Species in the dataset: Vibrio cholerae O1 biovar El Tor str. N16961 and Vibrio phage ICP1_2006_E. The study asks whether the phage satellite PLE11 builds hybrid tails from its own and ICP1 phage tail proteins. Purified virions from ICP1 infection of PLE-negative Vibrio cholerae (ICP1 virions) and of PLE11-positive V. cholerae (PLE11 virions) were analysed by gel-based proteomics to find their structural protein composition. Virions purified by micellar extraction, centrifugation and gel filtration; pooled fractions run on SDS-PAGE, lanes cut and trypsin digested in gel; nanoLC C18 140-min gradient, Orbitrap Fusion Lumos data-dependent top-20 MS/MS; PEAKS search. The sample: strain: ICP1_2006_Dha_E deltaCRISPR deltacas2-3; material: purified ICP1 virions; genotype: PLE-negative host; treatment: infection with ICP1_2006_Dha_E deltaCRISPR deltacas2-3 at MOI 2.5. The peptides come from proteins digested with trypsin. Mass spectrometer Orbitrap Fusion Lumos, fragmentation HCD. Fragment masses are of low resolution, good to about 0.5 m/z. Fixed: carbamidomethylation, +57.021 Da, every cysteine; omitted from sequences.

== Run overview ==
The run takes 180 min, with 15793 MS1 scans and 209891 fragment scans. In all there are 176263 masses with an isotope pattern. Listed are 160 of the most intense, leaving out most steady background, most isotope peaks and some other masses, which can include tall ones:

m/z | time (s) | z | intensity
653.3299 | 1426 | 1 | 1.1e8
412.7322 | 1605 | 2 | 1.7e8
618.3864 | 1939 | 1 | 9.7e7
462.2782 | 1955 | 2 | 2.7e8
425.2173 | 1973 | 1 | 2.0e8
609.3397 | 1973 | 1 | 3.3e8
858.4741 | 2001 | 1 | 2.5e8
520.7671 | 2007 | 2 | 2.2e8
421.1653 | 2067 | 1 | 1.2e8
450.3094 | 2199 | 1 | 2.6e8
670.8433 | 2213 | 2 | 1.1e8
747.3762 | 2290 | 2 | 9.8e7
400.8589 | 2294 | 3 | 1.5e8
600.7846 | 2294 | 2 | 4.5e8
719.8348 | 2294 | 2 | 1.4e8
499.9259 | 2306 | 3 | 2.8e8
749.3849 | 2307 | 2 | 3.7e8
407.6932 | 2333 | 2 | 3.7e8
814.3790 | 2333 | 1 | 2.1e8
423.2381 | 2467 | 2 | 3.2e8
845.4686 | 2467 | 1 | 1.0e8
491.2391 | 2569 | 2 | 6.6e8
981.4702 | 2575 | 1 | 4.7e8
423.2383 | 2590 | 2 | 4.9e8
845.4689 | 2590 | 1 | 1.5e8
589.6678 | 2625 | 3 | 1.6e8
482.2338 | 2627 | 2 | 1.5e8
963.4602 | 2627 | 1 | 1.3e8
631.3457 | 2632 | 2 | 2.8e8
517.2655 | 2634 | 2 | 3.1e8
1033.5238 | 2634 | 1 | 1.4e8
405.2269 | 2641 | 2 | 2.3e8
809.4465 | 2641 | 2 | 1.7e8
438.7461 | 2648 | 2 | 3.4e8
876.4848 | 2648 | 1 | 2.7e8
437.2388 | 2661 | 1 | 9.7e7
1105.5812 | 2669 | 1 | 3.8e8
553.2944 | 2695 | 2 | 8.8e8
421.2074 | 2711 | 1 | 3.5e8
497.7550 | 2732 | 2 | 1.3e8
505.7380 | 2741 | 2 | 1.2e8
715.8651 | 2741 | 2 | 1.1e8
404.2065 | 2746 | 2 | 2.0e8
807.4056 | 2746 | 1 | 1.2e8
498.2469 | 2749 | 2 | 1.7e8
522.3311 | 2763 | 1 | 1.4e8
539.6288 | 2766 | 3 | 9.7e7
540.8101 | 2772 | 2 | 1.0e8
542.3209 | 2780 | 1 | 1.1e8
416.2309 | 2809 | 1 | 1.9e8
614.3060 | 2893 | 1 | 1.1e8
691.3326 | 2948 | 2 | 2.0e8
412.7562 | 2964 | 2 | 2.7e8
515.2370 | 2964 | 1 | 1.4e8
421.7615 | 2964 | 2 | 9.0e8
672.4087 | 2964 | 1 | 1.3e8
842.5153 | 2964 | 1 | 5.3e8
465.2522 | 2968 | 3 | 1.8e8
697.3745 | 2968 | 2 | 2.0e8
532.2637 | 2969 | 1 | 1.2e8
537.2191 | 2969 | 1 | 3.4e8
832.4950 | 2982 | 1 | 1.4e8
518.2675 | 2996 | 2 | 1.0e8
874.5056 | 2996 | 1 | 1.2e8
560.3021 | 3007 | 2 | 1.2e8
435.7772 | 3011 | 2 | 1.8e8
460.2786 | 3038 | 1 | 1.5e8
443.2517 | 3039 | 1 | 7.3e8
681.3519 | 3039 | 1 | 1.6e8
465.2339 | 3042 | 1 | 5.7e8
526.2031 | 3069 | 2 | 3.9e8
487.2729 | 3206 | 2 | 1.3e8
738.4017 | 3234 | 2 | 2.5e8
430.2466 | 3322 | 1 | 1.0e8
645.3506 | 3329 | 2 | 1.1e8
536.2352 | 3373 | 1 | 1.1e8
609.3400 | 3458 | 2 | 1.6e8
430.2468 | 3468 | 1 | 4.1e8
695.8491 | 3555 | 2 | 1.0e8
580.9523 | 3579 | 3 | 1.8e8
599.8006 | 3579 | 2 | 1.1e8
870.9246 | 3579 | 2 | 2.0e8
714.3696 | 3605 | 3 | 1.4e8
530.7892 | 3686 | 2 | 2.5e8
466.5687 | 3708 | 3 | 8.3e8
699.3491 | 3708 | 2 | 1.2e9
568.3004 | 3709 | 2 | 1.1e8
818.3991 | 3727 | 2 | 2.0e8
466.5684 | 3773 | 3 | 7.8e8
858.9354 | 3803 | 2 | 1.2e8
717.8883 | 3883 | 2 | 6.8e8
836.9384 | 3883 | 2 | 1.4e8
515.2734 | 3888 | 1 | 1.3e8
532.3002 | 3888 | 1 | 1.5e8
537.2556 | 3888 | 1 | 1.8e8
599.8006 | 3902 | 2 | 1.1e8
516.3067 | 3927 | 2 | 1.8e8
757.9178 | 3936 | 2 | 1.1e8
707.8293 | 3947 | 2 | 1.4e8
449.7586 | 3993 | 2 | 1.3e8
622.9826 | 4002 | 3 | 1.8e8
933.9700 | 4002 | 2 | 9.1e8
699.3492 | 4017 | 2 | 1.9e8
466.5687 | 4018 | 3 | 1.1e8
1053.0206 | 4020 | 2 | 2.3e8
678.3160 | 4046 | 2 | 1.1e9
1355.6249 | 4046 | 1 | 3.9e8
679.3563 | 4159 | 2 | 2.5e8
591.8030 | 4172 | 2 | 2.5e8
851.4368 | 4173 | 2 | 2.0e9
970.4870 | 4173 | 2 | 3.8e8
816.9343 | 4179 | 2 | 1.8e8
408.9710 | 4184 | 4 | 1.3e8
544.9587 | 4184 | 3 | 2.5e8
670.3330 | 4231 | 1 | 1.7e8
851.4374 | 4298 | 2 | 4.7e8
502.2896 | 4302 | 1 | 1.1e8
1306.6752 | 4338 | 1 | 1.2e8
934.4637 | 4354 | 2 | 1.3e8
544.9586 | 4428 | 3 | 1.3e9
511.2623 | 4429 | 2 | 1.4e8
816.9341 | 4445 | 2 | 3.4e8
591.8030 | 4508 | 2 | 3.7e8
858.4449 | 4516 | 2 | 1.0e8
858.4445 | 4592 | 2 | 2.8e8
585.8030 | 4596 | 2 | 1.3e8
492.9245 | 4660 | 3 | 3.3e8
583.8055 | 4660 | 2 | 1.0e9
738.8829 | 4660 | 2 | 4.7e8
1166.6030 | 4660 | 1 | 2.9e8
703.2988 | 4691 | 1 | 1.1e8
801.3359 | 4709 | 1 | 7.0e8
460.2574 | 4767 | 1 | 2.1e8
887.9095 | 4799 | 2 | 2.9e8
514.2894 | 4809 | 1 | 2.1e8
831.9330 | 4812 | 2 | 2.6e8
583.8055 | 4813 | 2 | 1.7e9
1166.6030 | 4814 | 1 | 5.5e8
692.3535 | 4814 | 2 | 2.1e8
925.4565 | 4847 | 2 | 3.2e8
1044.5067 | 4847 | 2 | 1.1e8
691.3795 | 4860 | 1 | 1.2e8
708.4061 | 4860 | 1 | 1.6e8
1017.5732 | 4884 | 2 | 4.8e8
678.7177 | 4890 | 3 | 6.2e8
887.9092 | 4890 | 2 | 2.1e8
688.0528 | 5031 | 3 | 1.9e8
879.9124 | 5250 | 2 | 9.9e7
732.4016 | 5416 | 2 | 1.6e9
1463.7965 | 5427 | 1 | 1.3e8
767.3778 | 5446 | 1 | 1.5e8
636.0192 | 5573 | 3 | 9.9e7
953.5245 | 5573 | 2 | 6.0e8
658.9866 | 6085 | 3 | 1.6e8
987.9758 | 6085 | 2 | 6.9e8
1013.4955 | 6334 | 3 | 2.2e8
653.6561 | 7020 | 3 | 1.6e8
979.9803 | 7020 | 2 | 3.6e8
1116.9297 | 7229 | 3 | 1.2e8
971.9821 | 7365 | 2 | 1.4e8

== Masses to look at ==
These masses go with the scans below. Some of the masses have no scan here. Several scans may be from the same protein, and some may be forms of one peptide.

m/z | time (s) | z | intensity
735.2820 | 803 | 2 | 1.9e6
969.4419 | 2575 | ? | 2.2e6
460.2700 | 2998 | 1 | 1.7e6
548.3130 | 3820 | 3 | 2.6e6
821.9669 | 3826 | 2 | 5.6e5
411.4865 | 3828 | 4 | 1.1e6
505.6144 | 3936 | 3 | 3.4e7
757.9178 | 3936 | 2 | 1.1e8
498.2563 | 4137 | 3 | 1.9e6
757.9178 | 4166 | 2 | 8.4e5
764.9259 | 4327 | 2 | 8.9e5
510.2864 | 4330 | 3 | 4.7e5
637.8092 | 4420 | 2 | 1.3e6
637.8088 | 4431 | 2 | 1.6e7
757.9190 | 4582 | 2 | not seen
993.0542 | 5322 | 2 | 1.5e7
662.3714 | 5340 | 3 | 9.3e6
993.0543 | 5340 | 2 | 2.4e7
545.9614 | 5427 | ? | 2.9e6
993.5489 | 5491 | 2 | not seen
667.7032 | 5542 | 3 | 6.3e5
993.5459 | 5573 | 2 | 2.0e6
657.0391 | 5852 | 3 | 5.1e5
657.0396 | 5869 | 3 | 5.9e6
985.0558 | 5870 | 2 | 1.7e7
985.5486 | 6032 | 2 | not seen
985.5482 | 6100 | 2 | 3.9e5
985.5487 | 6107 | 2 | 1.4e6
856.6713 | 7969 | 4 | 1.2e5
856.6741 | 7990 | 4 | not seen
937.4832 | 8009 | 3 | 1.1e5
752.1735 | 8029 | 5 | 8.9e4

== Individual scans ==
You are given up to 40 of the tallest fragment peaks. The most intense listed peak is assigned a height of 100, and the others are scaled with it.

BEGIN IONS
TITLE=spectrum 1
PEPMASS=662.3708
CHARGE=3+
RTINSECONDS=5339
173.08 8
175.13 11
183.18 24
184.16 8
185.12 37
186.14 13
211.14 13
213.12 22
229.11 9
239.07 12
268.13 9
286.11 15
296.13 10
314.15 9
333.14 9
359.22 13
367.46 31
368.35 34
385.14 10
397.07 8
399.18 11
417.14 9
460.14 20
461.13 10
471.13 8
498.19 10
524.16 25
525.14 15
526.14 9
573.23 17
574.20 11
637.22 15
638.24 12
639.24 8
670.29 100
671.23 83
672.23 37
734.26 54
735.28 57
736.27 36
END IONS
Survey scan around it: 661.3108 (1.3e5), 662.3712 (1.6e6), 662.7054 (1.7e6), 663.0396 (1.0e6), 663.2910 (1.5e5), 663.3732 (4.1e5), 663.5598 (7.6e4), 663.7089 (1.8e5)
Peaks accounted for: y1 at 175.13; a2 at 185.12; b2 at 213.12; a3 at 286.11; b3-H2O at 296.13; b3 at 314.15; b4 at 385.14; b5 at 498.19; y4 at 524.16; y5 at 637.22; y6 at 734.26
Best match: VLTALLNANNGGLPLTM[+15.9949]TR
Chance of being right: 90%
From: Conserved structural protein (ORF84, F1D1A6, Vibrio phage ICP1)

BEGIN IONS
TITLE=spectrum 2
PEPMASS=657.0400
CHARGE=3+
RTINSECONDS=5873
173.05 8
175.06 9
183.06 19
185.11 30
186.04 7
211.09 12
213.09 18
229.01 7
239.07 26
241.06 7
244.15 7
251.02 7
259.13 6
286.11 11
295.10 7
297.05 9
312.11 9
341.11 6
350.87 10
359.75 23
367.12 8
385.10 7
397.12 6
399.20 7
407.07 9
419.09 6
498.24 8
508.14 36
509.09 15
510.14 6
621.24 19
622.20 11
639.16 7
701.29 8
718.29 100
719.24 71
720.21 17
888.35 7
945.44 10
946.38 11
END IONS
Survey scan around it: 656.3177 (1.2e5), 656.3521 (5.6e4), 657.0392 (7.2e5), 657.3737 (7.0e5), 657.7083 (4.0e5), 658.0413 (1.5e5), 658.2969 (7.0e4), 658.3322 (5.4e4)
Compared with scan 1, this peptide measures about 15.99 Da lighter. The peaks in common include that scan's b2, b4, b5 and y1. Shifted by that mass: that scan's y4 to 508.14, y5 to 621.24, y6 to 718.29.
Peaks accounted for: y1 at 175.06; a2 at 185.11; b2 at 213.09; y2-NH3 at 259.13; a3 at 286.11; y6^2+ at 359.75; b4-H2O at 367.12; b4 at 385.10; y3 at 407.07; b5 at 498.24; y4 at 508.14; y4 isotope at 509.09; y5 at 621.24; y6-NH3 at 701.29; y6 at 718.29; y8 at 888.35; y9 at 945.44
Best match: VLTALLNANNGGLPLTMTR
Chance of being right: 99%
From: Conserved structural protein (ORF84, F1D1A6, Vibrio phage ICP1)

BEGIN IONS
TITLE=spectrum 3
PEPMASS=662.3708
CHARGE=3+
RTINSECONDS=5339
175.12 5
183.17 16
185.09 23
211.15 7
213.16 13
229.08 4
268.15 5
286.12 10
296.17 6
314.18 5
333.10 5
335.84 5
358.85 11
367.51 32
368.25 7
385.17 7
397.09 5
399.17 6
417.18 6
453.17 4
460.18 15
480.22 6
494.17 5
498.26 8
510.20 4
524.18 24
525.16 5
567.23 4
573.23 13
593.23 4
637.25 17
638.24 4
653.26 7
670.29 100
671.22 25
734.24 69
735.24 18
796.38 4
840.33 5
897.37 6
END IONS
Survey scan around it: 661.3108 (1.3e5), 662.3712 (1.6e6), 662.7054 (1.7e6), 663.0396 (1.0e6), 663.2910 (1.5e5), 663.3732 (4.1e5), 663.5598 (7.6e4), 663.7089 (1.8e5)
The same precursor as scan 1 and at about the same time. Recurring here: scan 1's b2, b3, b4, b5, y1, y4, y5 and y6.
Peaks accounted for: y1 at 175.12; a2 at 185.09; b2 at 213.16; a3 at 286.12; b3-H2O at 296.17; b3 at 314.18; y6^2+ at 367.51; b4 at 385.17; b5-H2O at 480.22; b5 at 498.26; y4 at 524.18; y4 isotope at 525.16; y5 at 637.25; y5 isotope at 638.24; y6 at 734.24; y6 isotope at 735.24; b8 at 796.38
Best match: VLTALLNANNGGLPLTM[+15.9949]TR
Chance of being right: 99%
From: Conserved structural protein (ORF84, F1D1A6, Vibrio phage ICP1)

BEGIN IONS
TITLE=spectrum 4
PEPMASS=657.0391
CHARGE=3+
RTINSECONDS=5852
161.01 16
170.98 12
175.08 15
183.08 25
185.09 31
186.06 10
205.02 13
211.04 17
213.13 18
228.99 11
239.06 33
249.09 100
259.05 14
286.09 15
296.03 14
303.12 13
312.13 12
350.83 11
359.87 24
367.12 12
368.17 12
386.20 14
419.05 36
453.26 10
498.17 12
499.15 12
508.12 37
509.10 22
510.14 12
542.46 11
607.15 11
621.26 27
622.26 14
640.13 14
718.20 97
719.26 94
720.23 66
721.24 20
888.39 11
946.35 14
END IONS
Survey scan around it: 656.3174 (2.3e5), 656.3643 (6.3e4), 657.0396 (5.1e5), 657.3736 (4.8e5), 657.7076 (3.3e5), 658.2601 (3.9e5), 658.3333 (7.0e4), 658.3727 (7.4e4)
The same precursor as scan 2 and at about the same time. Shared peaks include scan 2's b2, b5, y1, y4, y5, y6, y6^2+ and y8.
Peaks accounted for: y1 at 175.08; a2 at 185.09; b2 at 213.13; y2-NH3 at 259.05; a3 at 286.09; y6^2+ at 359.87; b4-H2O at 367.12; b5 at 498.17; y4 at 508.12; y5 at 621.26; y5 isotope at 622.26; y6 at 718.20; y8 at 888.39
Best match: VLTALLNANNGGLPLTMTR
Chance of being right: 90%
From: Conserved structural protein (ORF84, F1D1A6, Vibrio phage ICP1)

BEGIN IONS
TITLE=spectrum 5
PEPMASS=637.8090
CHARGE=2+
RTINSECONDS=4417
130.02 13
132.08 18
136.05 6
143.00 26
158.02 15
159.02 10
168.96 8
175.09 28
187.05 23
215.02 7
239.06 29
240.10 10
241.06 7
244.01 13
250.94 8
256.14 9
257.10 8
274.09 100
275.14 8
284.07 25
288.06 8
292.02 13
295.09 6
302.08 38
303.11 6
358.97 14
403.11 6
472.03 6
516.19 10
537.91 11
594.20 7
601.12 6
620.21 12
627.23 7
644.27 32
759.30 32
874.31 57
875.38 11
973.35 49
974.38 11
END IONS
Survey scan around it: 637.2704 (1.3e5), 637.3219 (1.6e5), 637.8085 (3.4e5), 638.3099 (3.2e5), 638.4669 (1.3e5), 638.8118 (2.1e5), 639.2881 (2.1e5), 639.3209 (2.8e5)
Peaks accounted for: y1-NH3 at 158.02; imm. W at 159.02; y1 at 175.09; y2-H2O at 256.14; y2 at 274.09; b2-H2O at 284.07; b2 at 302.08; y3 at 403.11; y4 or b4 at 516.19; y5-NH3 at 627.23; y5 at 644.27; y6 at 759.30; y7 at 874.31; y7 isotope at 875.38; y8 at 973.35; y8 isotope at 974.38
Best match: DWVDDQIEVR
Chance of being right: 99%
From: Conserved structural protein (ORF84, F1D1A6, Vibrio phage ICP1)

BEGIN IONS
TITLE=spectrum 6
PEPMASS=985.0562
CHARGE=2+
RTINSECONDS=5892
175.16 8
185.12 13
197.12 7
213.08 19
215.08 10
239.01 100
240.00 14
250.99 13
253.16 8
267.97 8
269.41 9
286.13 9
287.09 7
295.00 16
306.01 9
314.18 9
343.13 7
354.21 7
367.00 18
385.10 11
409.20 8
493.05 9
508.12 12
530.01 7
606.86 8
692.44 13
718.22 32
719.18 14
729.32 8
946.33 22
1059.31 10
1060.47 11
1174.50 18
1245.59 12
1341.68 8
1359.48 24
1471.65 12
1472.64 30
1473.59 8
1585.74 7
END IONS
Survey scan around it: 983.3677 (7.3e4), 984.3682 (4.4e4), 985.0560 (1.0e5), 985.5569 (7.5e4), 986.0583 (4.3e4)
The same neutral mass as scan 2, at another charge and at about the same time. Shared peaks include that scan's b2, b4, y1, y4 and y6.
Peaks accounted for: y1 at 175.16; a2 at 185.12; b2 at 213.08; a3 at 286.13; b3 at 314.18; b4-H2O at 367.00; b4 at 385.10; y4 at 508.12; y10^2+ at 530.01; y6 at 718.22; y6 isotope at 719.18; y10 at 1059.31; y13-NH3 at 1341.68; y14 at 1471.65
Best match: VLTALLNANNGGLPLTMTR
Chance of being right: 90%
From: Conserved structural protein (ORF84, F1D1A6, Vibrio phage ICP1)

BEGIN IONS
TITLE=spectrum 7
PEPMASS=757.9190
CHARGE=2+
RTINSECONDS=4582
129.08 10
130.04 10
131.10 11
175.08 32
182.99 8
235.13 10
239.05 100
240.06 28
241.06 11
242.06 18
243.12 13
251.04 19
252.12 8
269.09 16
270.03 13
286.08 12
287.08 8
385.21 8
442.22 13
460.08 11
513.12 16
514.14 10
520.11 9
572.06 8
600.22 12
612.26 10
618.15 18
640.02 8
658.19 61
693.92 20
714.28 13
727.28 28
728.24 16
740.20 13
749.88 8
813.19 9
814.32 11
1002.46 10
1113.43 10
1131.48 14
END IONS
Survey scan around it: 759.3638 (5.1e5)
Peaks accounted for: y1 at 175.08; b2-NH3 at 269.09; b2 at 286.08; b3 at 385.21; y4-H2O at 442.22; y4 at 460.08; b7 at 813.19; y10-NH3 at 1113.43
Best match: ERVESVLIEGVER
Chance of being right: 99%
From: Conserved structural protein (ORF84, F1D1A6, Vibrio phage ICP1)

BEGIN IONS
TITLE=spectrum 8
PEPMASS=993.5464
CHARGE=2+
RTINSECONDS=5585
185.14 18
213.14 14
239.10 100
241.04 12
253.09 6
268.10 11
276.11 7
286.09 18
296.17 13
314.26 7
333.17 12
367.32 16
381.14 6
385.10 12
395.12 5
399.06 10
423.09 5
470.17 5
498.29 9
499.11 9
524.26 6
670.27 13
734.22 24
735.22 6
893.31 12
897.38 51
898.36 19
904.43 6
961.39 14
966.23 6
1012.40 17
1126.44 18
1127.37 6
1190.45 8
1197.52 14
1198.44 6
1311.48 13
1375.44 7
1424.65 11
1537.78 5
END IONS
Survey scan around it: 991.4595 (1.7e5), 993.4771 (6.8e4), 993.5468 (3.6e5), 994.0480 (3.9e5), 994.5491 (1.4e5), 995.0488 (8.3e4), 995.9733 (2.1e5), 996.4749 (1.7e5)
Relative to scan 1, the neutral mass is about 0.99 Da heavier. Recurring here: scan 1's b2, b3, b4, b5, y4 and y6.
Peaks accounted for: a2 at 185.14; b2 at 213.14; y2 at 276.11; a3 at 286.09; b3-H2O at 296.17; b3 at 314.26; b4 at 385.10; y3 at 423.09; a5 at 470.17; b5 at 498.29; y4 at 524.26; y6 at 734.22; y6 isotope at 735.22; b9-NH3 at 893.31; y8 at 904.43; y9 at 961.39; y11 at 1190.45; y13 at 1375.44
Best match: VLTALLNANN[+0.9840]GGLPLTM[+15.9949]TR
Chance of being right: 85%
Lower-ranked matches: VLTALLNAN[+0.9840]NGGLPLTM[+15.9949]TR (prob. 10%)
From: Conserved structural protein (ORF84, F1D1A6, Vibrio phage ICP1)

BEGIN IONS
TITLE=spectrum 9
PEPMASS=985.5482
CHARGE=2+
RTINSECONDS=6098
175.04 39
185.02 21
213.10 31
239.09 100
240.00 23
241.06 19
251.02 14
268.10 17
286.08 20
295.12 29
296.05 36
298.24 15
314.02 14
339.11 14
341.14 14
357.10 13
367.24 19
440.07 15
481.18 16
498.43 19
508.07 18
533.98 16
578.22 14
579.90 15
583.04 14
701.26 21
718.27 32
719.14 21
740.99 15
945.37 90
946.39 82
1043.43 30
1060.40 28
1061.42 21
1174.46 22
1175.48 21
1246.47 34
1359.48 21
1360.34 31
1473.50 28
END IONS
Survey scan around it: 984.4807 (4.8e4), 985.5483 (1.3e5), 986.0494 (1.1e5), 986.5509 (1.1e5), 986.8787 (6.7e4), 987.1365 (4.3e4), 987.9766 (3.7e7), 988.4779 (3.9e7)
Relative to scan 2, the neutral mass is about 0.98 Da heavier. The peaks in common include scan 2's b2, y1, y4, y6 and y9.
Peaks accounted for: y1 at 175.04; a2 at 185.02; b2 at 213.10; a3 at 286.08; b3-H2O at 296.05; b3 at 314.02; a4 at 357.10; b4-H2O at 367.24; b5-NH3 at 481.18; y4 at 508.07; y6-NH3 at 701.26; y6 at 718.27; y9 at 945.37; y10-NH3 at 1043.43; y10 at 1060.40; y10 isotope at 1061.42; y11 at 1174.46; y13 at 1359.48
Best match: VLTALLNANN[+0.9840]GGLPLTMTR
Chance of being right: 90%
From: Conserved structural protein (ORF84, F1D1A6, Vibrio phage ICP1)

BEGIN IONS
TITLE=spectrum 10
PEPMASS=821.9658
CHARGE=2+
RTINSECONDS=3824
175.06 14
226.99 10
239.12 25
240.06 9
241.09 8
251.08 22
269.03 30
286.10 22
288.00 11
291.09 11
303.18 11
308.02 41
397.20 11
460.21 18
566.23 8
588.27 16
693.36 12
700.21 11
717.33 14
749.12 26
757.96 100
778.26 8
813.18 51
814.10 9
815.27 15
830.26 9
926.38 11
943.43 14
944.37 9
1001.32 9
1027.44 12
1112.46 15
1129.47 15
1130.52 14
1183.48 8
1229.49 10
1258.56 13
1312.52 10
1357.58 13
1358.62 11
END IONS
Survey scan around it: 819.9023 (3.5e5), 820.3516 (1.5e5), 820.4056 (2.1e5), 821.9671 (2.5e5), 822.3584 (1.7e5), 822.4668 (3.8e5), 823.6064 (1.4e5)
Compared with scan 7, this peptide measures about 128.09 Da heavier. Shared peaks include that scan's b2. Moved by the same mass: scan 7's y1 to 303.18 (y2 here), y4 to 588.27 (y5 here).
Peaks accounted for: b2-NH3 at 269.03; b2 at 286.10; y2 at 303.18; y5 at 588.27; b6 at 700.21; y6 at 717.33; y7 at 830.26; b8 at 926.38; y8 at 943.43; y8 isotope at 944.37; a9 at 1027.44; b10 at 1112.46; y10 at 1129.47; y10 isotope at 1130.52; y11 at 1258.56; y12 at 1357.58; y12 isotope at 1358.62
Best match: ERVESVLIEGVERK
Chance of being right: 99%
From: Conserved structural protein (ORF84, F1D1A6, Vibrio phage ICP1)

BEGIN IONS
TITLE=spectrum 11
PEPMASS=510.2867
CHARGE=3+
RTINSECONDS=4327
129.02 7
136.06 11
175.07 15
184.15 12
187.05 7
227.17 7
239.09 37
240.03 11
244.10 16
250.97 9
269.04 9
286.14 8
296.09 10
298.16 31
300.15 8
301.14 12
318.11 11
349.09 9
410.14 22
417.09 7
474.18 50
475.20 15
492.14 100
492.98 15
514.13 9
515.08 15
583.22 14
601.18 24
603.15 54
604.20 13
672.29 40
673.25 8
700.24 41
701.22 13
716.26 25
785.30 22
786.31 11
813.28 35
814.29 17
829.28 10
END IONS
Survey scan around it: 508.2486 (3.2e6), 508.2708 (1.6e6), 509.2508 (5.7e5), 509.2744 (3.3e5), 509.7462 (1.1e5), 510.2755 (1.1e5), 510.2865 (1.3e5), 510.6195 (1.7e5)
Against scan 7, this peptide measures about 14.01 Da heavier. Shared peaks include scan 7's b2, b7 and y1. Shifted by that mass: that scan's y4 to 474.18.
Peaks accounted for: y1 at 175.07; b2-NH3 at 269.04; b2 at 286.14; y2-H2O at 300.15; b5^2+ or y2-NH3 at 301.14; y2 at 318.11; y3 at 417.09; y4 at 474.18; y4 isotope at 475.20; b4 at 514.13; b5-H2O at 583.22; b5 at 601.18; y5 at 603.15; y5 isotope at 604.20; b6 or y12^2+ at 700.24; y6 at 716.26; b7 at 813.28; b7 isotope at 814.29; y7 at 829.28
Best match: ERVESVLIEGVE[+14.0157]R
Chance of being right: 90%
From: Conserved structural protein (ORF84, F1D1A6, Vibrio phage ICP1)

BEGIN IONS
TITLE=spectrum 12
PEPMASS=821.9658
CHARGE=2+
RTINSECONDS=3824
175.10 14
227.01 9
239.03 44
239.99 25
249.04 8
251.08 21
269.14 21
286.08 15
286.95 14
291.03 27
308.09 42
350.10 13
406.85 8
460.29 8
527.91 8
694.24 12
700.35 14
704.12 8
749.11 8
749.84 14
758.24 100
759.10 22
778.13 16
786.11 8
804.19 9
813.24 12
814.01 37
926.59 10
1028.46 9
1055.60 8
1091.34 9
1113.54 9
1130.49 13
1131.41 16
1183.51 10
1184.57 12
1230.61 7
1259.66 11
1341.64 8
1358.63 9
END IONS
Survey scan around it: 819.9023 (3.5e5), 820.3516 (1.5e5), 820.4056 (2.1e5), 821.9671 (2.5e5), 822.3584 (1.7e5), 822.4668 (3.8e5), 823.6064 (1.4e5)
The same precursor as scan 10 and at about the same time. Shared peaks include scan 10's b2, b6 and b8.
Peaks accounted for: b2-NH3 at 269.14; b2 at 286.08; y7-H2O^2+ at 406.85; b6 at 700.35; b8 at 926.59; b9 at 1055.60
Best match: ERVESVLIEGVERK
Chance of being right: 90%
From: Conserved structural protein (ORF84, F1D1A6, Vibrio phage ICP1)

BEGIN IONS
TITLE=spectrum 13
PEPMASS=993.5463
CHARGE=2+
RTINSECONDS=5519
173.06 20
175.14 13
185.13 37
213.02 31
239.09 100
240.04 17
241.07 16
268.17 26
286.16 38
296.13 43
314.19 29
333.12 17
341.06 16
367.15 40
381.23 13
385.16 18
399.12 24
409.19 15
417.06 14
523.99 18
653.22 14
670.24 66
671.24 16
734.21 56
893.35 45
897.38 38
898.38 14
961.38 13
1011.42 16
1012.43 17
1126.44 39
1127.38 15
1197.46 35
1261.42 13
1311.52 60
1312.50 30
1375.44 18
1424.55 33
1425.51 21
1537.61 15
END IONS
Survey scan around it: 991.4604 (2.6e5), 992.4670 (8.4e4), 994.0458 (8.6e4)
The same precursor as scan 8. The peaks in common include that scan's b2, b3, b4, y4, y6, y9 and y13.
Peaks accounted for: y1 at 175.14; a2 at 185.13; b2 at 213.02; a3 at 286.16; b3-H2O at 296.13; b3 at 314.19; b4-H2O at 367.15; b4 at 385.16; y4 at 523.99; y6 at 734.21; b9-NH3 at 893.35; y9 at 961.38; y12 at 1261.42; y13 at 1375.44
Best match: VLTALLNANN[+0.9840]GGLPLTM[+15.9949]TR
Chance of being right: 85%
Lower-ranked matches: VLTALLNAN[+0.9840]NGGLPLTM[+15.9949]TR (prob. 10%)
From: Conserved structural protein (ORF84, F1D1A6, Vibrio phage ICP1)

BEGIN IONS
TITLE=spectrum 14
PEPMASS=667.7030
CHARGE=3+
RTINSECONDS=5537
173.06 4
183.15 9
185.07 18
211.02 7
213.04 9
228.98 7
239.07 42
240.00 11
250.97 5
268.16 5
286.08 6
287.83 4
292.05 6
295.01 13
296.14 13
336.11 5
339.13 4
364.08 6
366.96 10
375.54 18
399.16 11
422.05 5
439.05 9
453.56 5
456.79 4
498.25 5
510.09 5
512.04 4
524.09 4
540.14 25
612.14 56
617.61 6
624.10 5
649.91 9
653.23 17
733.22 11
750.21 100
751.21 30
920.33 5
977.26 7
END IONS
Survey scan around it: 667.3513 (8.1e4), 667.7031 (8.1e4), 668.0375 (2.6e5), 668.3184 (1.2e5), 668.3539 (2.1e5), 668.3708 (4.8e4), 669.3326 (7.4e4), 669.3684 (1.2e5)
Peaks accounted for: a2 at 185.07; b2 at 213.04; a3 at 286.08; b3-H2O at 296.14; y6^2+ at 375.54; y3-NH3 at 422.05; y3 at 439.05; b5 at 498.25; y4 at 540.14; y5 at 653.23; y6-NH3 at 733.22; y6 at 750.21; y6 isotope at 751.21; y8 at 920.33; y9 at 977.26
Best match: VLTALLNANNGGLPLTM[+31.9898]TR
Chance of being right: 40%
Lower-ranked matches: another sequence or form (prob. 60%)
From: Conserved structural protein (ORF84, F1D1A6, Vibrio phage ICP1), if the peptide is right

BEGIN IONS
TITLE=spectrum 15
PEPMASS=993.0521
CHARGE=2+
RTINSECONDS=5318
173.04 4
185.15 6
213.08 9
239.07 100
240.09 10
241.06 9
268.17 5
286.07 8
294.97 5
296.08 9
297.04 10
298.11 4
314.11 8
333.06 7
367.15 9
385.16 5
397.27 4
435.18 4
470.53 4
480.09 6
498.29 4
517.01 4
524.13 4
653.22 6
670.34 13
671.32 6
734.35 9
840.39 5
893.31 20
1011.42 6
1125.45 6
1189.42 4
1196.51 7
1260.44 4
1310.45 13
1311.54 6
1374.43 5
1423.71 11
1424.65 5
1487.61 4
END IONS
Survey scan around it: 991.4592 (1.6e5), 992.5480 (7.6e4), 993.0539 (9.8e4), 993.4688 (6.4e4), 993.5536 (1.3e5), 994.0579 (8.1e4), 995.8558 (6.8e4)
The same neutral mass as scan 1, at another charge and at about the same time. The peaks in common include scan 1's b2, b3, b4, b5, y4 and y6.
Peaks accounted for: a2 at 185.15; b2 at 213.08; a3 at 286.07; b3-H2O at 296.08; b3-NH3 at 297.04; b3 at 314.11; b4-H2O at 367.15; b4 at 385.16; b5-H2O at 480.09; b5 at 498.29; y4 at 524.13; y6 at 734.35; b9-NH3 at 893.31; y11 at 1189.42; y12 at 1260.44; y13 at 1374.43; y14 at 1487.61
Best match: VLTALLNANNGGLPLTM[+15.9949]TR
Chance of being right: 99%
From: Conserved structural protein (ORF84, F1D1A6, Vibrio phage ICP1)

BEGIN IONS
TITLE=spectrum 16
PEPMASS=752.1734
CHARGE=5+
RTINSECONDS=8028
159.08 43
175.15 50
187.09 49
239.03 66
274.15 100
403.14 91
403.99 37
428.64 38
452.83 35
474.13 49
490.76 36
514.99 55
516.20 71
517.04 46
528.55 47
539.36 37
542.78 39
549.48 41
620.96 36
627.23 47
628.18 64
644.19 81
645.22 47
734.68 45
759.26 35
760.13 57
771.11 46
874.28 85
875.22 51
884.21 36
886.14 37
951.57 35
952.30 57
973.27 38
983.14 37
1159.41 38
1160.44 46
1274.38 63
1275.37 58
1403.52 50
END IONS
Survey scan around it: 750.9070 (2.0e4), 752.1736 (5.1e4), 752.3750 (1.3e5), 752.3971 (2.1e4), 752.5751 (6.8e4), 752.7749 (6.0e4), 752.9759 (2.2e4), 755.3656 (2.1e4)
Against scan 5, this peptide measures about 2482.23 Da heavier. Shared peaks include scan 5's y1, y2, y3, y5, y6, y7 and y8.
Peaks accounted for: imm. W at 159.08; y1 at 175.15; b2 at 187.09; y2 at 274.15; y3 at 403.14; b9^2+ at 474.13; y4 at 516.20; y5 at 644.19; y6 at 759.26; y7 at 874.28; y7 isotope at 875.22; b18^2+ at 951.57; y8 at 973.27; y9 at 1159.41; y10 at 1274.38; y10 isotope at 1275.37
Best match: VSFM[+15.9949]HGGTNAIGTSHWSDLVQIKDWVDDQIEVR
Chance of being right: 90%
From: Conserved structural protein (ORF84, F1D1A6, Vibrio phage ICP1)

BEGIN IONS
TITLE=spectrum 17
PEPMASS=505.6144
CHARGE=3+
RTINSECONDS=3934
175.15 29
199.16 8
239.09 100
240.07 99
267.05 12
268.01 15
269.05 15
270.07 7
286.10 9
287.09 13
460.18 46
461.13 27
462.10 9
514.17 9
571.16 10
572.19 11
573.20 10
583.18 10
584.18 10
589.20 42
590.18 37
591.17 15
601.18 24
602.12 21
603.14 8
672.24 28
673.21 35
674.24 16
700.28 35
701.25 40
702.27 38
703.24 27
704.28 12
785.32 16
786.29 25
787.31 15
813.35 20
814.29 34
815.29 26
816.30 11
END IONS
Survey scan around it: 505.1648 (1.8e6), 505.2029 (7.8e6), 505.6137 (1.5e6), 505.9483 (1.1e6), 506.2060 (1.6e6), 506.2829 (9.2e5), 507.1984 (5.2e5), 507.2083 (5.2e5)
Same neutral mass as scan 7, in a different charge state, but 11 min earlier. Recurring here: that scan's b2, b7, y1 and y4.
Peaks accounted for: y1 at 175.15; b2-H2O at 268.01; b2 at 286.10; y2-NH3 at 287.09; y4 at 460.18; b4 at 514.17; y5-H2O at 571.16; y5-NH3 at 572.19; b5-H2O at 583.18; y5 at 589.20; b5 at 601.18; b6 at 700.28; b7 at 813.35
Best match: ERVESVLIEGVER
Chance of being right: 99%
From: Conserved structural protein (ORF84, F1D1A6, Vibrio phage ICP1)

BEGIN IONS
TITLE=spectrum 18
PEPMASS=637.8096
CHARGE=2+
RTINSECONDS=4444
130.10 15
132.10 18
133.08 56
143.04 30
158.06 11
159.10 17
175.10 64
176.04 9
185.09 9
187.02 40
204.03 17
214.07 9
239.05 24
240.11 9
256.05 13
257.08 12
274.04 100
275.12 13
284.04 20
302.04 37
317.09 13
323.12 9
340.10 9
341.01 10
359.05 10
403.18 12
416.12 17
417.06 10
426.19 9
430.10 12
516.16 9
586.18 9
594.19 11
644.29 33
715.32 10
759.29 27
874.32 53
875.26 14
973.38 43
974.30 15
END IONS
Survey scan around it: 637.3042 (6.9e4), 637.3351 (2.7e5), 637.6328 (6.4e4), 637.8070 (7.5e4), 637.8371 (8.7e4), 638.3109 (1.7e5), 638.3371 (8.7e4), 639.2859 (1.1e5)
The same precursor as scan 5 and at about the same time. The peaks in common include that scan's b2, y1, y3, y5, y6, y7 and y8.
Peaks accounted for: y1-NH3 at 158.06; imm. W at 159.10; y1 at 175.10; y2-H2O at 256.05; a2 or y2 at 274.04; b2-H2O at 284.04; b2 at 302.04; y5^2+ at 323.12; y3 at 403.18; b4 or y4 at 516.16; y5 at 644.29; y6 at 759.29; y7 at 874.32; y7 isotope at 875.26; y8 at 973.38; y8 isotope at 974.30
Best match: DWVDDQIEVR
Chance of being right: 99%
From: Conserved structural protein (ORF84, F1D1A6, Vibrio phage ICP1)

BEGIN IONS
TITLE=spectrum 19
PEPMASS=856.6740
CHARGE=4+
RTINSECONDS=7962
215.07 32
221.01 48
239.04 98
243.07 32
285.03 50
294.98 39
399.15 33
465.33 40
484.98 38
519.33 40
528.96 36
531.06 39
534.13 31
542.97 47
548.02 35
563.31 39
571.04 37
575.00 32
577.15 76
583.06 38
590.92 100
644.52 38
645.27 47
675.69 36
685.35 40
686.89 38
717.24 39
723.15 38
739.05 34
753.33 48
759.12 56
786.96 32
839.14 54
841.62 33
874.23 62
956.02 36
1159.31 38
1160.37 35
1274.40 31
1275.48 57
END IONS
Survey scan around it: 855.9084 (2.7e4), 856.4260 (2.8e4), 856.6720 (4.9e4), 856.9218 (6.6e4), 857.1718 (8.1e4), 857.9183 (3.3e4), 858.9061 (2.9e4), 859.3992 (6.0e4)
Relative to scan 16, this peptide measures about 333.16 Da lighter. Recurring here: that scan's y6, y7, y9 and y10.
Peaks accounted for: b2 at 285.03; b4 at 399.15; b12^2+ at 590.92; b7 at 685.35; y17^3+ at 686.89; y6 at 759.12; b16^2+ at 841.62; y7 at 874.23; y9 at 1159.31; y9 isotope at 1160.37; y10 at 1274.40; b23^2+ at 1275.48
Best match: M[+15.9949]HGGTNAIGTSHWSDLVQIKDWVDDQIEVR
Chance of being right: 90%
From: Conserved structural protein (ORF84, F1D1A6, Vibrio phage ICP1)

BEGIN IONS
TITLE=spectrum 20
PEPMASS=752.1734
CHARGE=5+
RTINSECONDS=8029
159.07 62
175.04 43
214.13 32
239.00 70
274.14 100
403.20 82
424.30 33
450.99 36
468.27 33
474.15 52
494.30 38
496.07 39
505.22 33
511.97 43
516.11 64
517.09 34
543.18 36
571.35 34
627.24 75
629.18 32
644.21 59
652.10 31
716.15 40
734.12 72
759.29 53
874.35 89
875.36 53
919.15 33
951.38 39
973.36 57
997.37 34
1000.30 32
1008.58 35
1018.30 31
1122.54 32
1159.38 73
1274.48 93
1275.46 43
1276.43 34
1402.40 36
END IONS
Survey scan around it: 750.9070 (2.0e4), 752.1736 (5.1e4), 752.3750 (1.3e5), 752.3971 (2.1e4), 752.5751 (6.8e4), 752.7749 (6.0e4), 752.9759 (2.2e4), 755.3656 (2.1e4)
The same precursor as scan 16 and at about the same time. Recurring here: that scan's y3, y4, y5, y6, y7, y8, y9 and y10.
Peaks accounted for: imm. W at 159.07; y1 at 175.04; y2 at 274.14; y3 at 403.20; b9^2+ at 474.15; y4 at 516.11; y5 at 644.21; y6 at 759.29; y7 at 874.35; y7 isotope at 875.36; b18^2+ at 951.38; y8 at 973.36; b10-H2O or b27^3+ at 1000.30; b10 at 1018.30; y18^2+ at 1122.54; y9 at 1159.38; y10 at 1274.48; y10 isotope at 1275.46
Best match: VSFM[+15.9949]HGGTNAIGTSHWSDLVQIKDWVDDQIEVR
Chance of being right: 90%
From: Conserved structural protein (ORF84, F1D1A6, Vibrio phage ICP1)

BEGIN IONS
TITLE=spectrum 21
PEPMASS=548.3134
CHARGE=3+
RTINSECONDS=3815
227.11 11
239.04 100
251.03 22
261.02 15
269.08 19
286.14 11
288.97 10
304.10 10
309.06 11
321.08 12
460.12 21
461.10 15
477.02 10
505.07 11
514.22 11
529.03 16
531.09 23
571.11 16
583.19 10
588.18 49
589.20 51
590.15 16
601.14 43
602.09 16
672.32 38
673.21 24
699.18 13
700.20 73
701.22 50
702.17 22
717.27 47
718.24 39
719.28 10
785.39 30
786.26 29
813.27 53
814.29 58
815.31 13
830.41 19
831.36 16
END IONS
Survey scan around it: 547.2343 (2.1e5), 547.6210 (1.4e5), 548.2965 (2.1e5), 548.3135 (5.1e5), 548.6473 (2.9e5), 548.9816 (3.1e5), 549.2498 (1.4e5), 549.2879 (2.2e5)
Same neutral mass as scan 10, at another charge and at about the same time. The peaks in common include scan 10's b6, y5, y6 and y7.
Peaks accounted for: b2 or y2-NH3 at 286.14; b4 or y4-NH3 at 514.22; y4 at 531.09; b5-H2O at 583.19; y5 at 588.18; b5 at 601.14; b5 isotope at 602.09; b6 at 700.20; y6 at 717.27; b7 at 813.27; y7 at 830.41
Best match: ERVESVLIEGVERK
Chance of being right: 99%
From: Conserved structural protein (ORF84, F1D1A6, Vibrio phage ICP1)

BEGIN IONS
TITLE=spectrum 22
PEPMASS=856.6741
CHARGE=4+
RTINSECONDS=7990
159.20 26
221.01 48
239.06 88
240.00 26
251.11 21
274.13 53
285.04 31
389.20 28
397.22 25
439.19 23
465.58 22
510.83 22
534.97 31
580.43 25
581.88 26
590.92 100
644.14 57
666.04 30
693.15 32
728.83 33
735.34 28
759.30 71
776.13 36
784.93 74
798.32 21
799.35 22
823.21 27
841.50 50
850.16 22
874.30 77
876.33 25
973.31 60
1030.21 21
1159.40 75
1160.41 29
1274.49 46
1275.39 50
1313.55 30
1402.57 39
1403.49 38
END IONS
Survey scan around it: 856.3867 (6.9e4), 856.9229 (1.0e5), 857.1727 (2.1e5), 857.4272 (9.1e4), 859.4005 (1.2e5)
The same precursor as scan 19 and at about the same time. Recurring here: scan 19's b2, b12^2+, b16^2+, b23^2+, y6, y7, y9 and y10.
Peaks accounted for: imm. W at 159.20; y2 at 274.13; b2 at 285.04; y9^2+ at 580.43; b12^2+ at 590.92; y5 at 644.14; y6 at 759.30; b15^2+ at 784.93; b8 at 798.32; b16^2+ at 841.50; y7 at 874.30; y22^3+ at 876.33; y8 at 973.31; y9 at 1159.40; y9 isotope at 1160.41; y10 at 1274.49; b23^2+ at 1275.39; y22^2+ at 1313.55; y11 at 1402.57; y11 isotope at 1403.49
Best match: M[+15.9949]HGGTNAIGTSHWSDLVQIKDWVDDQIEVR
Chance of being right: 90%
From: Conserved structural protein (ORF84, F1D1A6, Vibrio phage ICP1)

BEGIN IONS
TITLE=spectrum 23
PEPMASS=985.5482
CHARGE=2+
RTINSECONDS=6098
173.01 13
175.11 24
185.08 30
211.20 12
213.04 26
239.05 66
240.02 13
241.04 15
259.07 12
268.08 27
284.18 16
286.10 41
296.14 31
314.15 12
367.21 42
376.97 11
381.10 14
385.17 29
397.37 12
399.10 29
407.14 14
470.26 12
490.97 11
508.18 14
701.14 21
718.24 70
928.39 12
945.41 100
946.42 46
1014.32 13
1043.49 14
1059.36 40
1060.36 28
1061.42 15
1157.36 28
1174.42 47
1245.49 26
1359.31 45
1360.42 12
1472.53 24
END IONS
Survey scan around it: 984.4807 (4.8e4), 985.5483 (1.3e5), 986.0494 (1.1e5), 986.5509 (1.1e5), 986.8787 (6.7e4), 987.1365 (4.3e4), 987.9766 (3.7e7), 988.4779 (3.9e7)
Same precursor as scan 9 and at about the same time. The peaks in common include scan 9's b2, b3, y1, y4, y6, y9 and y11.
Peaks accounted for: y1 at 175.11; a2 at 185.08; b2 at 213.04; y2-NH3 at 259.07; a3 at 286.10; b3-H2O at 296.14; b3 at 314.15; b4-H2O at 367.21; b4 at 385.17; y3 at 407.14; a5 at 470.26; y4 at 508.18; y6-NH3 at 701.14; y6 at 718.24; y9-NH3 at 928.39; y9 at 945.41; y9 isotope at 946.42; y11-NH3 at 1157.36; y11 at 1174.42; y12 at 1245.49; y14 at 1472.53
Best match: VLTALLNANN[+0.9840]GGLPLTMTR
Chance of being right: 95%
From: Conserved structural protein (ORF84, F1D1A6, Vibrio phage ICP1)

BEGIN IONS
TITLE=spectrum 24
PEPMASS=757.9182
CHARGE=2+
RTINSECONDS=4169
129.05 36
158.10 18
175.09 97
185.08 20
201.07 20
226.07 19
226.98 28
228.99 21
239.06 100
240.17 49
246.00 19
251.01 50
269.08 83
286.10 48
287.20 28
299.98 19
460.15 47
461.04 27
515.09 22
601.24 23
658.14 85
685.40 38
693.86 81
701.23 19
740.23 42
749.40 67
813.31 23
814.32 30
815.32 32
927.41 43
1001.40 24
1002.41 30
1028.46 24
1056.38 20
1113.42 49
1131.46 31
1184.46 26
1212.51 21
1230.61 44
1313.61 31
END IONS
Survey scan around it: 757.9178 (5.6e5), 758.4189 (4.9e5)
The same neutral mass as scan 17, at another charge, but 4 min later. The peaks in common include that scan's b2, b5, b7, y1 and y4.
Peaks accounted for: y1-NH3 at 158.10; y1 at 175.09; b2-NH3 at 269.08; b2 at 286.10; y4 at 460.15; b5 at 601.24; y12^2+ at 693.86; b7 at 813.31; y7 at 815.32; y9 at 1001.40; y11-NH3 at 1212.51
Best match: ERVESVLIEGVER
Chance of being right: 99%
From: Conserved structural protein (ORF84, F1D1A6, Vibrio phage ICP1)

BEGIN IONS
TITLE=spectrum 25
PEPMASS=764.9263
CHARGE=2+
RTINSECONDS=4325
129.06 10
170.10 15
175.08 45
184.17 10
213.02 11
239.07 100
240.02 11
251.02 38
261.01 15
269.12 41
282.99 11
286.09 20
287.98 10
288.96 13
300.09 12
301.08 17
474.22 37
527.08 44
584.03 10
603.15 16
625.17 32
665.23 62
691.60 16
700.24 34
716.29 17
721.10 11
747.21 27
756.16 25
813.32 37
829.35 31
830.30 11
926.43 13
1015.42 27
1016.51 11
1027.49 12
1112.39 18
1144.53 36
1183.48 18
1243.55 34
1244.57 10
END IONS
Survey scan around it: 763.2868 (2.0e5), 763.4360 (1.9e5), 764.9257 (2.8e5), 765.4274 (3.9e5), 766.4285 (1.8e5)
Same neutral mass as scan 11, in a different charge state and at about the same time. Recurring here: that scan's b2, b7, y1, y4, y5, y6 and y7.
Peaks accounted for: y1 at 175.08; b2 at 286.09; y2-H2O at 300.09; y2-NH3 at 301.08; y4 at 474.22; b5-NH3 at 584.03; y5 at 603.15; b6 at 700.24; y6 at 716.29; b7 at 813.32; y7 at 829.35; y7 isotope at 830.30; b8 at 926.43; y9 at 1015.42; y9 isotope at 1016.51; a9 at 1027.49; b10 at 1112.39; y10 at 1144.53; y11 at 1243.55; y11 isotope at 1244.57
Best match: ERVESVLIEGVE[+14.0157]R
Chance of being right: 90%
From: Conserved structural protein (ORF84, F1D1A6, Vibrio phage ICP1)

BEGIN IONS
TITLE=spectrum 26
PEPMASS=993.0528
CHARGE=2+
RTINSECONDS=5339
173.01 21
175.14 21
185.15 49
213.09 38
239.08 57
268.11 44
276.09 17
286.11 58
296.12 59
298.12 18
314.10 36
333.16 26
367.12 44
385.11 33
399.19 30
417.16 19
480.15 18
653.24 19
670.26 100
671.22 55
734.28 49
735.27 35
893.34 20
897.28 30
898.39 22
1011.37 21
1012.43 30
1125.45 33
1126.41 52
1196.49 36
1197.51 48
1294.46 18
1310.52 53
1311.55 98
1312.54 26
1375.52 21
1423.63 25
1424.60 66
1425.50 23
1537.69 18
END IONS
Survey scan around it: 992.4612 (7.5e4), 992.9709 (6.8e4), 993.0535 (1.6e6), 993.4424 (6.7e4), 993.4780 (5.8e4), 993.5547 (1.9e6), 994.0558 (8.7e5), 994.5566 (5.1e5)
The same neutral mass as scan 1, at another charge and at about the same time. Recurring here: scan 1's b2, b3, b4, y1 and y6.
Peaks accounted for: y1 at 175.14; a2 at 185.15; b2 at 213.09; y2 at 276.09; a3 at 286.11; b3-H2O at 296.12; b3 at 314.10; b4-H2O at 367.12; b4 at 385.11; b5-H2O at 480.15; y6 at 734.28; b9-NH3 at 893.34
Best match: VLTALLNANNGGLPLTM[+15.9949]TR
Chance of being right: 90%
From: Conserved structural protein (ORF84, F1D1A6, Vibrio phage ICP1)

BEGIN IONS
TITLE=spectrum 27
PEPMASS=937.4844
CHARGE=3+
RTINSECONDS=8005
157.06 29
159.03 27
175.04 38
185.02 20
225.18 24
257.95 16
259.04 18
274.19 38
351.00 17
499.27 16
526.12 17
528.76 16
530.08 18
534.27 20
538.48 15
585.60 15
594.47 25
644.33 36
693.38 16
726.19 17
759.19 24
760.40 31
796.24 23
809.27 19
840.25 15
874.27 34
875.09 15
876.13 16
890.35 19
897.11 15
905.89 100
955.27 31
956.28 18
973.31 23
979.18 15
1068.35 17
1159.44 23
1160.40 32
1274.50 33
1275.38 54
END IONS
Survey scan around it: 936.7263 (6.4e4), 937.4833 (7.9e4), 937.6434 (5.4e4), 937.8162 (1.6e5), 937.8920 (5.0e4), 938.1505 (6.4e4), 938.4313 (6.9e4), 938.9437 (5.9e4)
Relative to scan 18, the neutral mass is about 1535.83 Da heavier. The peaks in common include that scan's y1, y5, y6, y7 and y8.
Peaks accounted for: a2 at 157.06; imm. W at 159.03; y1 at 175.04; b2 at 185.02; y4^2+ at 259.04; y2 at 274.19; y4-NH3 at 499.27; y5 at 644.33; y6 at 759.19; b8 at 840.25; y7 at 874.27; y7 isotope at 875.09; y22^3+ at 876.13; b9 at 955.27; b9 isotope at 956.28; y8 at 973.31; b10 at 1068.35; y9 at 1159.44; y10 at 1274.50
Best match: AIGTSHWSDLVQIKDWVDDQIEVR
Chance of being right: 99%
From: Conserved structural protein (ORF84, F1D1A6, Vibrio phage ICP1)

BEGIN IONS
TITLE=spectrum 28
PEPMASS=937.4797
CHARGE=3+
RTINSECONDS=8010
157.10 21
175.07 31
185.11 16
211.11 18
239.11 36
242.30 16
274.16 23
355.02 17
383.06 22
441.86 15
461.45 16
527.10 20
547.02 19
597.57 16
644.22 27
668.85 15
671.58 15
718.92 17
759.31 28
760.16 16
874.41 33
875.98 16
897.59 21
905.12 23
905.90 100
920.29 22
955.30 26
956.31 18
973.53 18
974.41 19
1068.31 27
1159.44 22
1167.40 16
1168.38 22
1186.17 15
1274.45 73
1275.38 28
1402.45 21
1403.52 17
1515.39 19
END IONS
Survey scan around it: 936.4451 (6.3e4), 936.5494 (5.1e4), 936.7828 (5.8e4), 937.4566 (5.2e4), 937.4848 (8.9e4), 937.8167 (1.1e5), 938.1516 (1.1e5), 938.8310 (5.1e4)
Same precursor as scan 27 and at about the same time. The peaks in common include scan 27's y2, y5, y6, y7, y8, y9, y10 and y22^3+.
Peaks accounted for: a2 or y1-H2O at 157.10; y1 at 175.07; b2 at 185.11; y2 at 274.16; y5 at 644.22; y6 at 759.31; y6 isotope at 760.16; y7 at 874.41; y22^3+ at 875.98; b9 at 955.30; b9 isotope at 956.31; y8 at 973.53; b10 at 1068.31; y9 at 1159.44; b11 at 1167.40; y10 at 1274.45; y10 isotope at 1275.38; y11 at 1402.45; y11 isotope at 1403.52
Best match: AIGTSHWSDLVQIKDWVDDQIEVR
Chance of being right: 99%
From: Conserved structural protein (ORF84, F1D1A6, Vibrio phage ICP1)

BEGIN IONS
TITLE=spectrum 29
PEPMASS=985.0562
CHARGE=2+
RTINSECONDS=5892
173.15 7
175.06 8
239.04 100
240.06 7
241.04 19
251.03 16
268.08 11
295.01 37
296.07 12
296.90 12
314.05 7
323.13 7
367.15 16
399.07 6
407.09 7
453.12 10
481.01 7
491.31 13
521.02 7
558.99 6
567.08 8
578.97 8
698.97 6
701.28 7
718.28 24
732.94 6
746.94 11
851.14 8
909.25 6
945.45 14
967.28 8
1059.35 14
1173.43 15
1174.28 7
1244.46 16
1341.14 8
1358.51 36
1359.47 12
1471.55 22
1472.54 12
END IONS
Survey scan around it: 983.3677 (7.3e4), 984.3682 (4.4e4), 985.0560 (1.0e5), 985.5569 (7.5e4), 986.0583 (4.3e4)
Same precursor as scan 6 and at about the same time. Shared peaks include that scan's b3, y1, y6, y10 and y14.
Peaks accounted for: y1 at 175.06; b3 at 314.05; b4-H2O at 367.15; y3 at 407.09; y6-NH3 at 701.28; y6 at 718.28; y9 at 945.45; y10 at 1059.35; y11 at 1173.43; y11 isotope at 1174.28; y12 at 1244.46; y13 at 1358.51; y13 isotope at 1359.47; y14 at 1471.55; y14 isotope at 1472.54
Best match: VLTALLNANNGGLPLTMTR
Chance of being right: 99%
From: Conserved structural protein (ORF84, F1D1A6, Vibrio phage ICP1)

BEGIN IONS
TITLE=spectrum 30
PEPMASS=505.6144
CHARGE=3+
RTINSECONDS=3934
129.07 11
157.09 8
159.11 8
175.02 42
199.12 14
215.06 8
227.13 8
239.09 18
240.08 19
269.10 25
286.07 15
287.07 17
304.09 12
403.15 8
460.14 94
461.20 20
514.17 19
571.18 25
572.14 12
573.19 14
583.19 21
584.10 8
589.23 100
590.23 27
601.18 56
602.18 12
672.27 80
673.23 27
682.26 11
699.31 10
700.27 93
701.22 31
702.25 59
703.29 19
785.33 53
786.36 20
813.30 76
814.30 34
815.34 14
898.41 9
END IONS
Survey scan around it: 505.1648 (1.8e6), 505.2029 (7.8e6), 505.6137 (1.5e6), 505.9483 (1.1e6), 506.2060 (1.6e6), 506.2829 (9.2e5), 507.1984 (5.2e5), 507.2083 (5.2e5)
The same precursor as scan 17 and at about the same time. Recurring here: scan 17's b2, b4, b5, b6, b7, y1, y4 and y5.
Peaks accounted for: y1-H2O at 157.09; y1 at 175.02; b2-NH3 at 269.10; b2 at 286.07; y2-NH3 at 287.07; y2 at 304.09; y3 at 403.15; y4 at 460.14; y4 isotope at 461.20; b4 at 514.17; y5-H2O at 571.18; a5 at 573.19; b5-H2O at 583.19; b5-H2O isotope at 584.10; y5 at 589.23; y5 isotope at 590.23; b5 at 601.18; b5 isotope at 602.18; b6-H2O at 682.26; b6 at 700.27; b6 isotope at 701.22; y6 at 702.25; y6 isotope at 703.29; b7 at 813.30; b7 isotope at 814.30
Best match: ERVESVLIEGVER
Chance of being right: 99%
From: Conserved structural protein (ORF84, F1D1A6, Vibrio phage ICP1)

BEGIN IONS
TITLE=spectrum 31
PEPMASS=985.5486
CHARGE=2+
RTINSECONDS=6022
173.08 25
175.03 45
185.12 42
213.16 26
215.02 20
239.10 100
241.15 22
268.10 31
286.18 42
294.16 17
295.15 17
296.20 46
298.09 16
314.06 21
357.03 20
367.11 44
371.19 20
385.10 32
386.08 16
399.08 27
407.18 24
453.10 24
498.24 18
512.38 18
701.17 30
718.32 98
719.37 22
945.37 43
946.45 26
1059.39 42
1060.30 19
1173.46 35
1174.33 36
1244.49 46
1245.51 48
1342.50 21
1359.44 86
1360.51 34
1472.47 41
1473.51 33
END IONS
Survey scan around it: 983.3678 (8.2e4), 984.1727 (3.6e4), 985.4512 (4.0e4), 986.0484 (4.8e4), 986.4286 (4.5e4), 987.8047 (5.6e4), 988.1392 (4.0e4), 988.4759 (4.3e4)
The same precursor as scan 9. Recurring here: that scan's b2, b3, y1, y6, y9, y11 and y13.
Peaks accounted for: y1 at 175.03; a2 at 185.12; b2 at 213.16; a3 at 286.18; b3-H2O at 296.20; b3 at 314.06; a4 at 357.03; b4-H2O at 367.11; b4 at 385.10; y3 at 407.18; b5 at 498.24; y6 at 718.32; y6 isotope at 719.37; y9 at 945.37; y9 isotope at 946.45; y11 at 1174.33; y12 at 1245.51; y13-NH3 at 1342.50; y13 at 1359.44; y13 isotope at 1360.51; y14 at 1472.47; y14 isotope at 1473.51
Best match: VLTALLNANN[+0.9840]GGLPLTMTR
Chance of being right: 70%
Lower-ranked matches: VLTALLNAN[+0.9840]NGGLPLTMTR (prob. 15%); VLTALLN[+0.9840]ANNGGLPLTMTR (prob. 10%)
From: Conserved structural protein (ORF84, F1D1A6, Vibrio phage ICP1)

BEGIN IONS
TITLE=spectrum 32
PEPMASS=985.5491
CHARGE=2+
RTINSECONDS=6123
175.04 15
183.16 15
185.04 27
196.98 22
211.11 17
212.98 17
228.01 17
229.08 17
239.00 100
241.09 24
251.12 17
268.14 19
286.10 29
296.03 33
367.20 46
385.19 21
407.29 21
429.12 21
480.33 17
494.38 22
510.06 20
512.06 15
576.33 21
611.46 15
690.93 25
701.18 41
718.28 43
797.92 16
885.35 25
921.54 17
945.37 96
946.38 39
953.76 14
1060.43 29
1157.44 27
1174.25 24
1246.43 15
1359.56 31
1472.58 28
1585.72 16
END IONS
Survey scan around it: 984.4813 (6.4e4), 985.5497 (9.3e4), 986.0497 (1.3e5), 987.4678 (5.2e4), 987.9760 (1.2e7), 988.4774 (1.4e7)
The same precursor as scan 9 and at about the same time. The peaks in common include scan 9's b2, y1, y6, y9, y10 and y13.
Peaks accounted for: y1 at 175.04; a2 at 185.04; b2 at 212.98; a3 at 286.10; b3-H2O at 296.03; b4-H2O at 367.20; b4 at 385.19; y3 at 407.29; b5-H2O at 480.33; b6 at 611.46; y6-NH3 at 701.18; y6 at 718.28; y9 at 945.37; y9 isotope at 946.38; y10 at 1060.43; y11-NH3 at 1157.44; y13 at 1359.56; y14 at 1472.58; y15 at 1585.72
Best match: VLTALLNANN[+0.9840]GGLPLTMTR
Chance of being right: 95%
From: Conserved structural protein (ORF84, F1D1A6, Vibrio phage ICP1)

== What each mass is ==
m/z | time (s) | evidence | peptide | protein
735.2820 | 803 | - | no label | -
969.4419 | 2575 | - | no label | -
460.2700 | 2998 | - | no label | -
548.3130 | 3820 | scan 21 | ERVESVLIEGVERK | ORF84
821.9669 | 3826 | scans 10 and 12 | ERVESVLIEGVERK | ORF84
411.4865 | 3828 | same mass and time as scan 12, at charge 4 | ERVESVLIEGVERK | ORF84
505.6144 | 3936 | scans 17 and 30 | ERVESVLIEGVER | ORF84
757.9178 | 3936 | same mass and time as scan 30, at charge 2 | ERVESVLIEGVER | ORF84
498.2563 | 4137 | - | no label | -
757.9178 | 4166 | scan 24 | ERVESVLIEGVER | ORF84
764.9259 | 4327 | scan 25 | ERVESVLIEGVE[+14.0157]R | ORF84
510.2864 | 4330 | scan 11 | ERVESVLIEGVE[+14.0157]R | ORF84
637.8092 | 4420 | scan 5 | DWVDDQIEVR | ORF84
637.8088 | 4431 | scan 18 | DWVDDQIEVR | ORF84
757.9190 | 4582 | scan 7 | ERVESVLIEGVER | ORF84
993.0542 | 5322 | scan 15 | VLTALLNANNGGLPLTM[+15.9949]TR | ORF84
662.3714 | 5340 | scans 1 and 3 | VLTALLNANNGGLPLTM[+15.9949]TR | ORF84
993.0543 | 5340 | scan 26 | VLTALLNANNGGLPLTM[+15.9949]TR | ORF84
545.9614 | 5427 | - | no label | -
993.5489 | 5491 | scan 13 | VLTALLNANN[+0.9840]GGLPLTM[+15.9949]TR (site uncertain) | ORF84
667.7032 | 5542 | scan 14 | VLTALLNANNGGLPLTM[+31.9898]TR (only a guess) | ORF84, if the peptide is right
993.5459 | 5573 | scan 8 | VLTALLNANN[+0.9840]GGLPLTM[+15.9949]TR (site uncertain) | ORF84
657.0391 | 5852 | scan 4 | VLTALLNANNGGLPLTMTR | ORF84
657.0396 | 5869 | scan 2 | VLTALLNANNGGLPLTMTR | ORF84
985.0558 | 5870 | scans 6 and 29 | VLTALLNANNGGLPLTMTR | ORF84
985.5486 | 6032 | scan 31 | VLTALLNANN[+0.9840]GGLPLTMTR (site uncertain) | ORF84
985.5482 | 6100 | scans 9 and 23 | VLTALLNANN[+0.9840]GGLPLTMTR | ORF84
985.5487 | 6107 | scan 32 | VLTALLNANN[+0.9840]GGLPLTMTR | ORF84
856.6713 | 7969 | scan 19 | M[+15.9949]HGGTNAIGTSHWSDLVQIKDWVDDQIEVR | ORF84
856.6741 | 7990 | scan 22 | M[+15.9949]HGGTNAIGTSHWSDLVQIKDWVDDQIEVR | ORF84
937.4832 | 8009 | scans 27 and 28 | AIGTSHWSDLVQIKDWVDDQIEVR | ORF84
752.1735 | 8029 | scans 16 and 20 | VSFM[+15.9949]HGGTNAIGTSHWSDLVQIKDWVDDQIEVR | ORF84

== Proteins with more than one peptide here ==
- Scans 1, 2, 3, 4, 5, 6, 7, 8, 9, 10, 11, 12, 13, 15, 16, 17, 18, 19, 20, 21, 22, 23, 24, 25, 26, 27, 28, 29, 30, 31 and 32: 7 peptides of Conserved structural protein (ORF84, F1D1A6, Vibrio phage ICP1). These scans cover residues 338-389 and 397-410 of its 463 residues. Scan 14 may belong here too.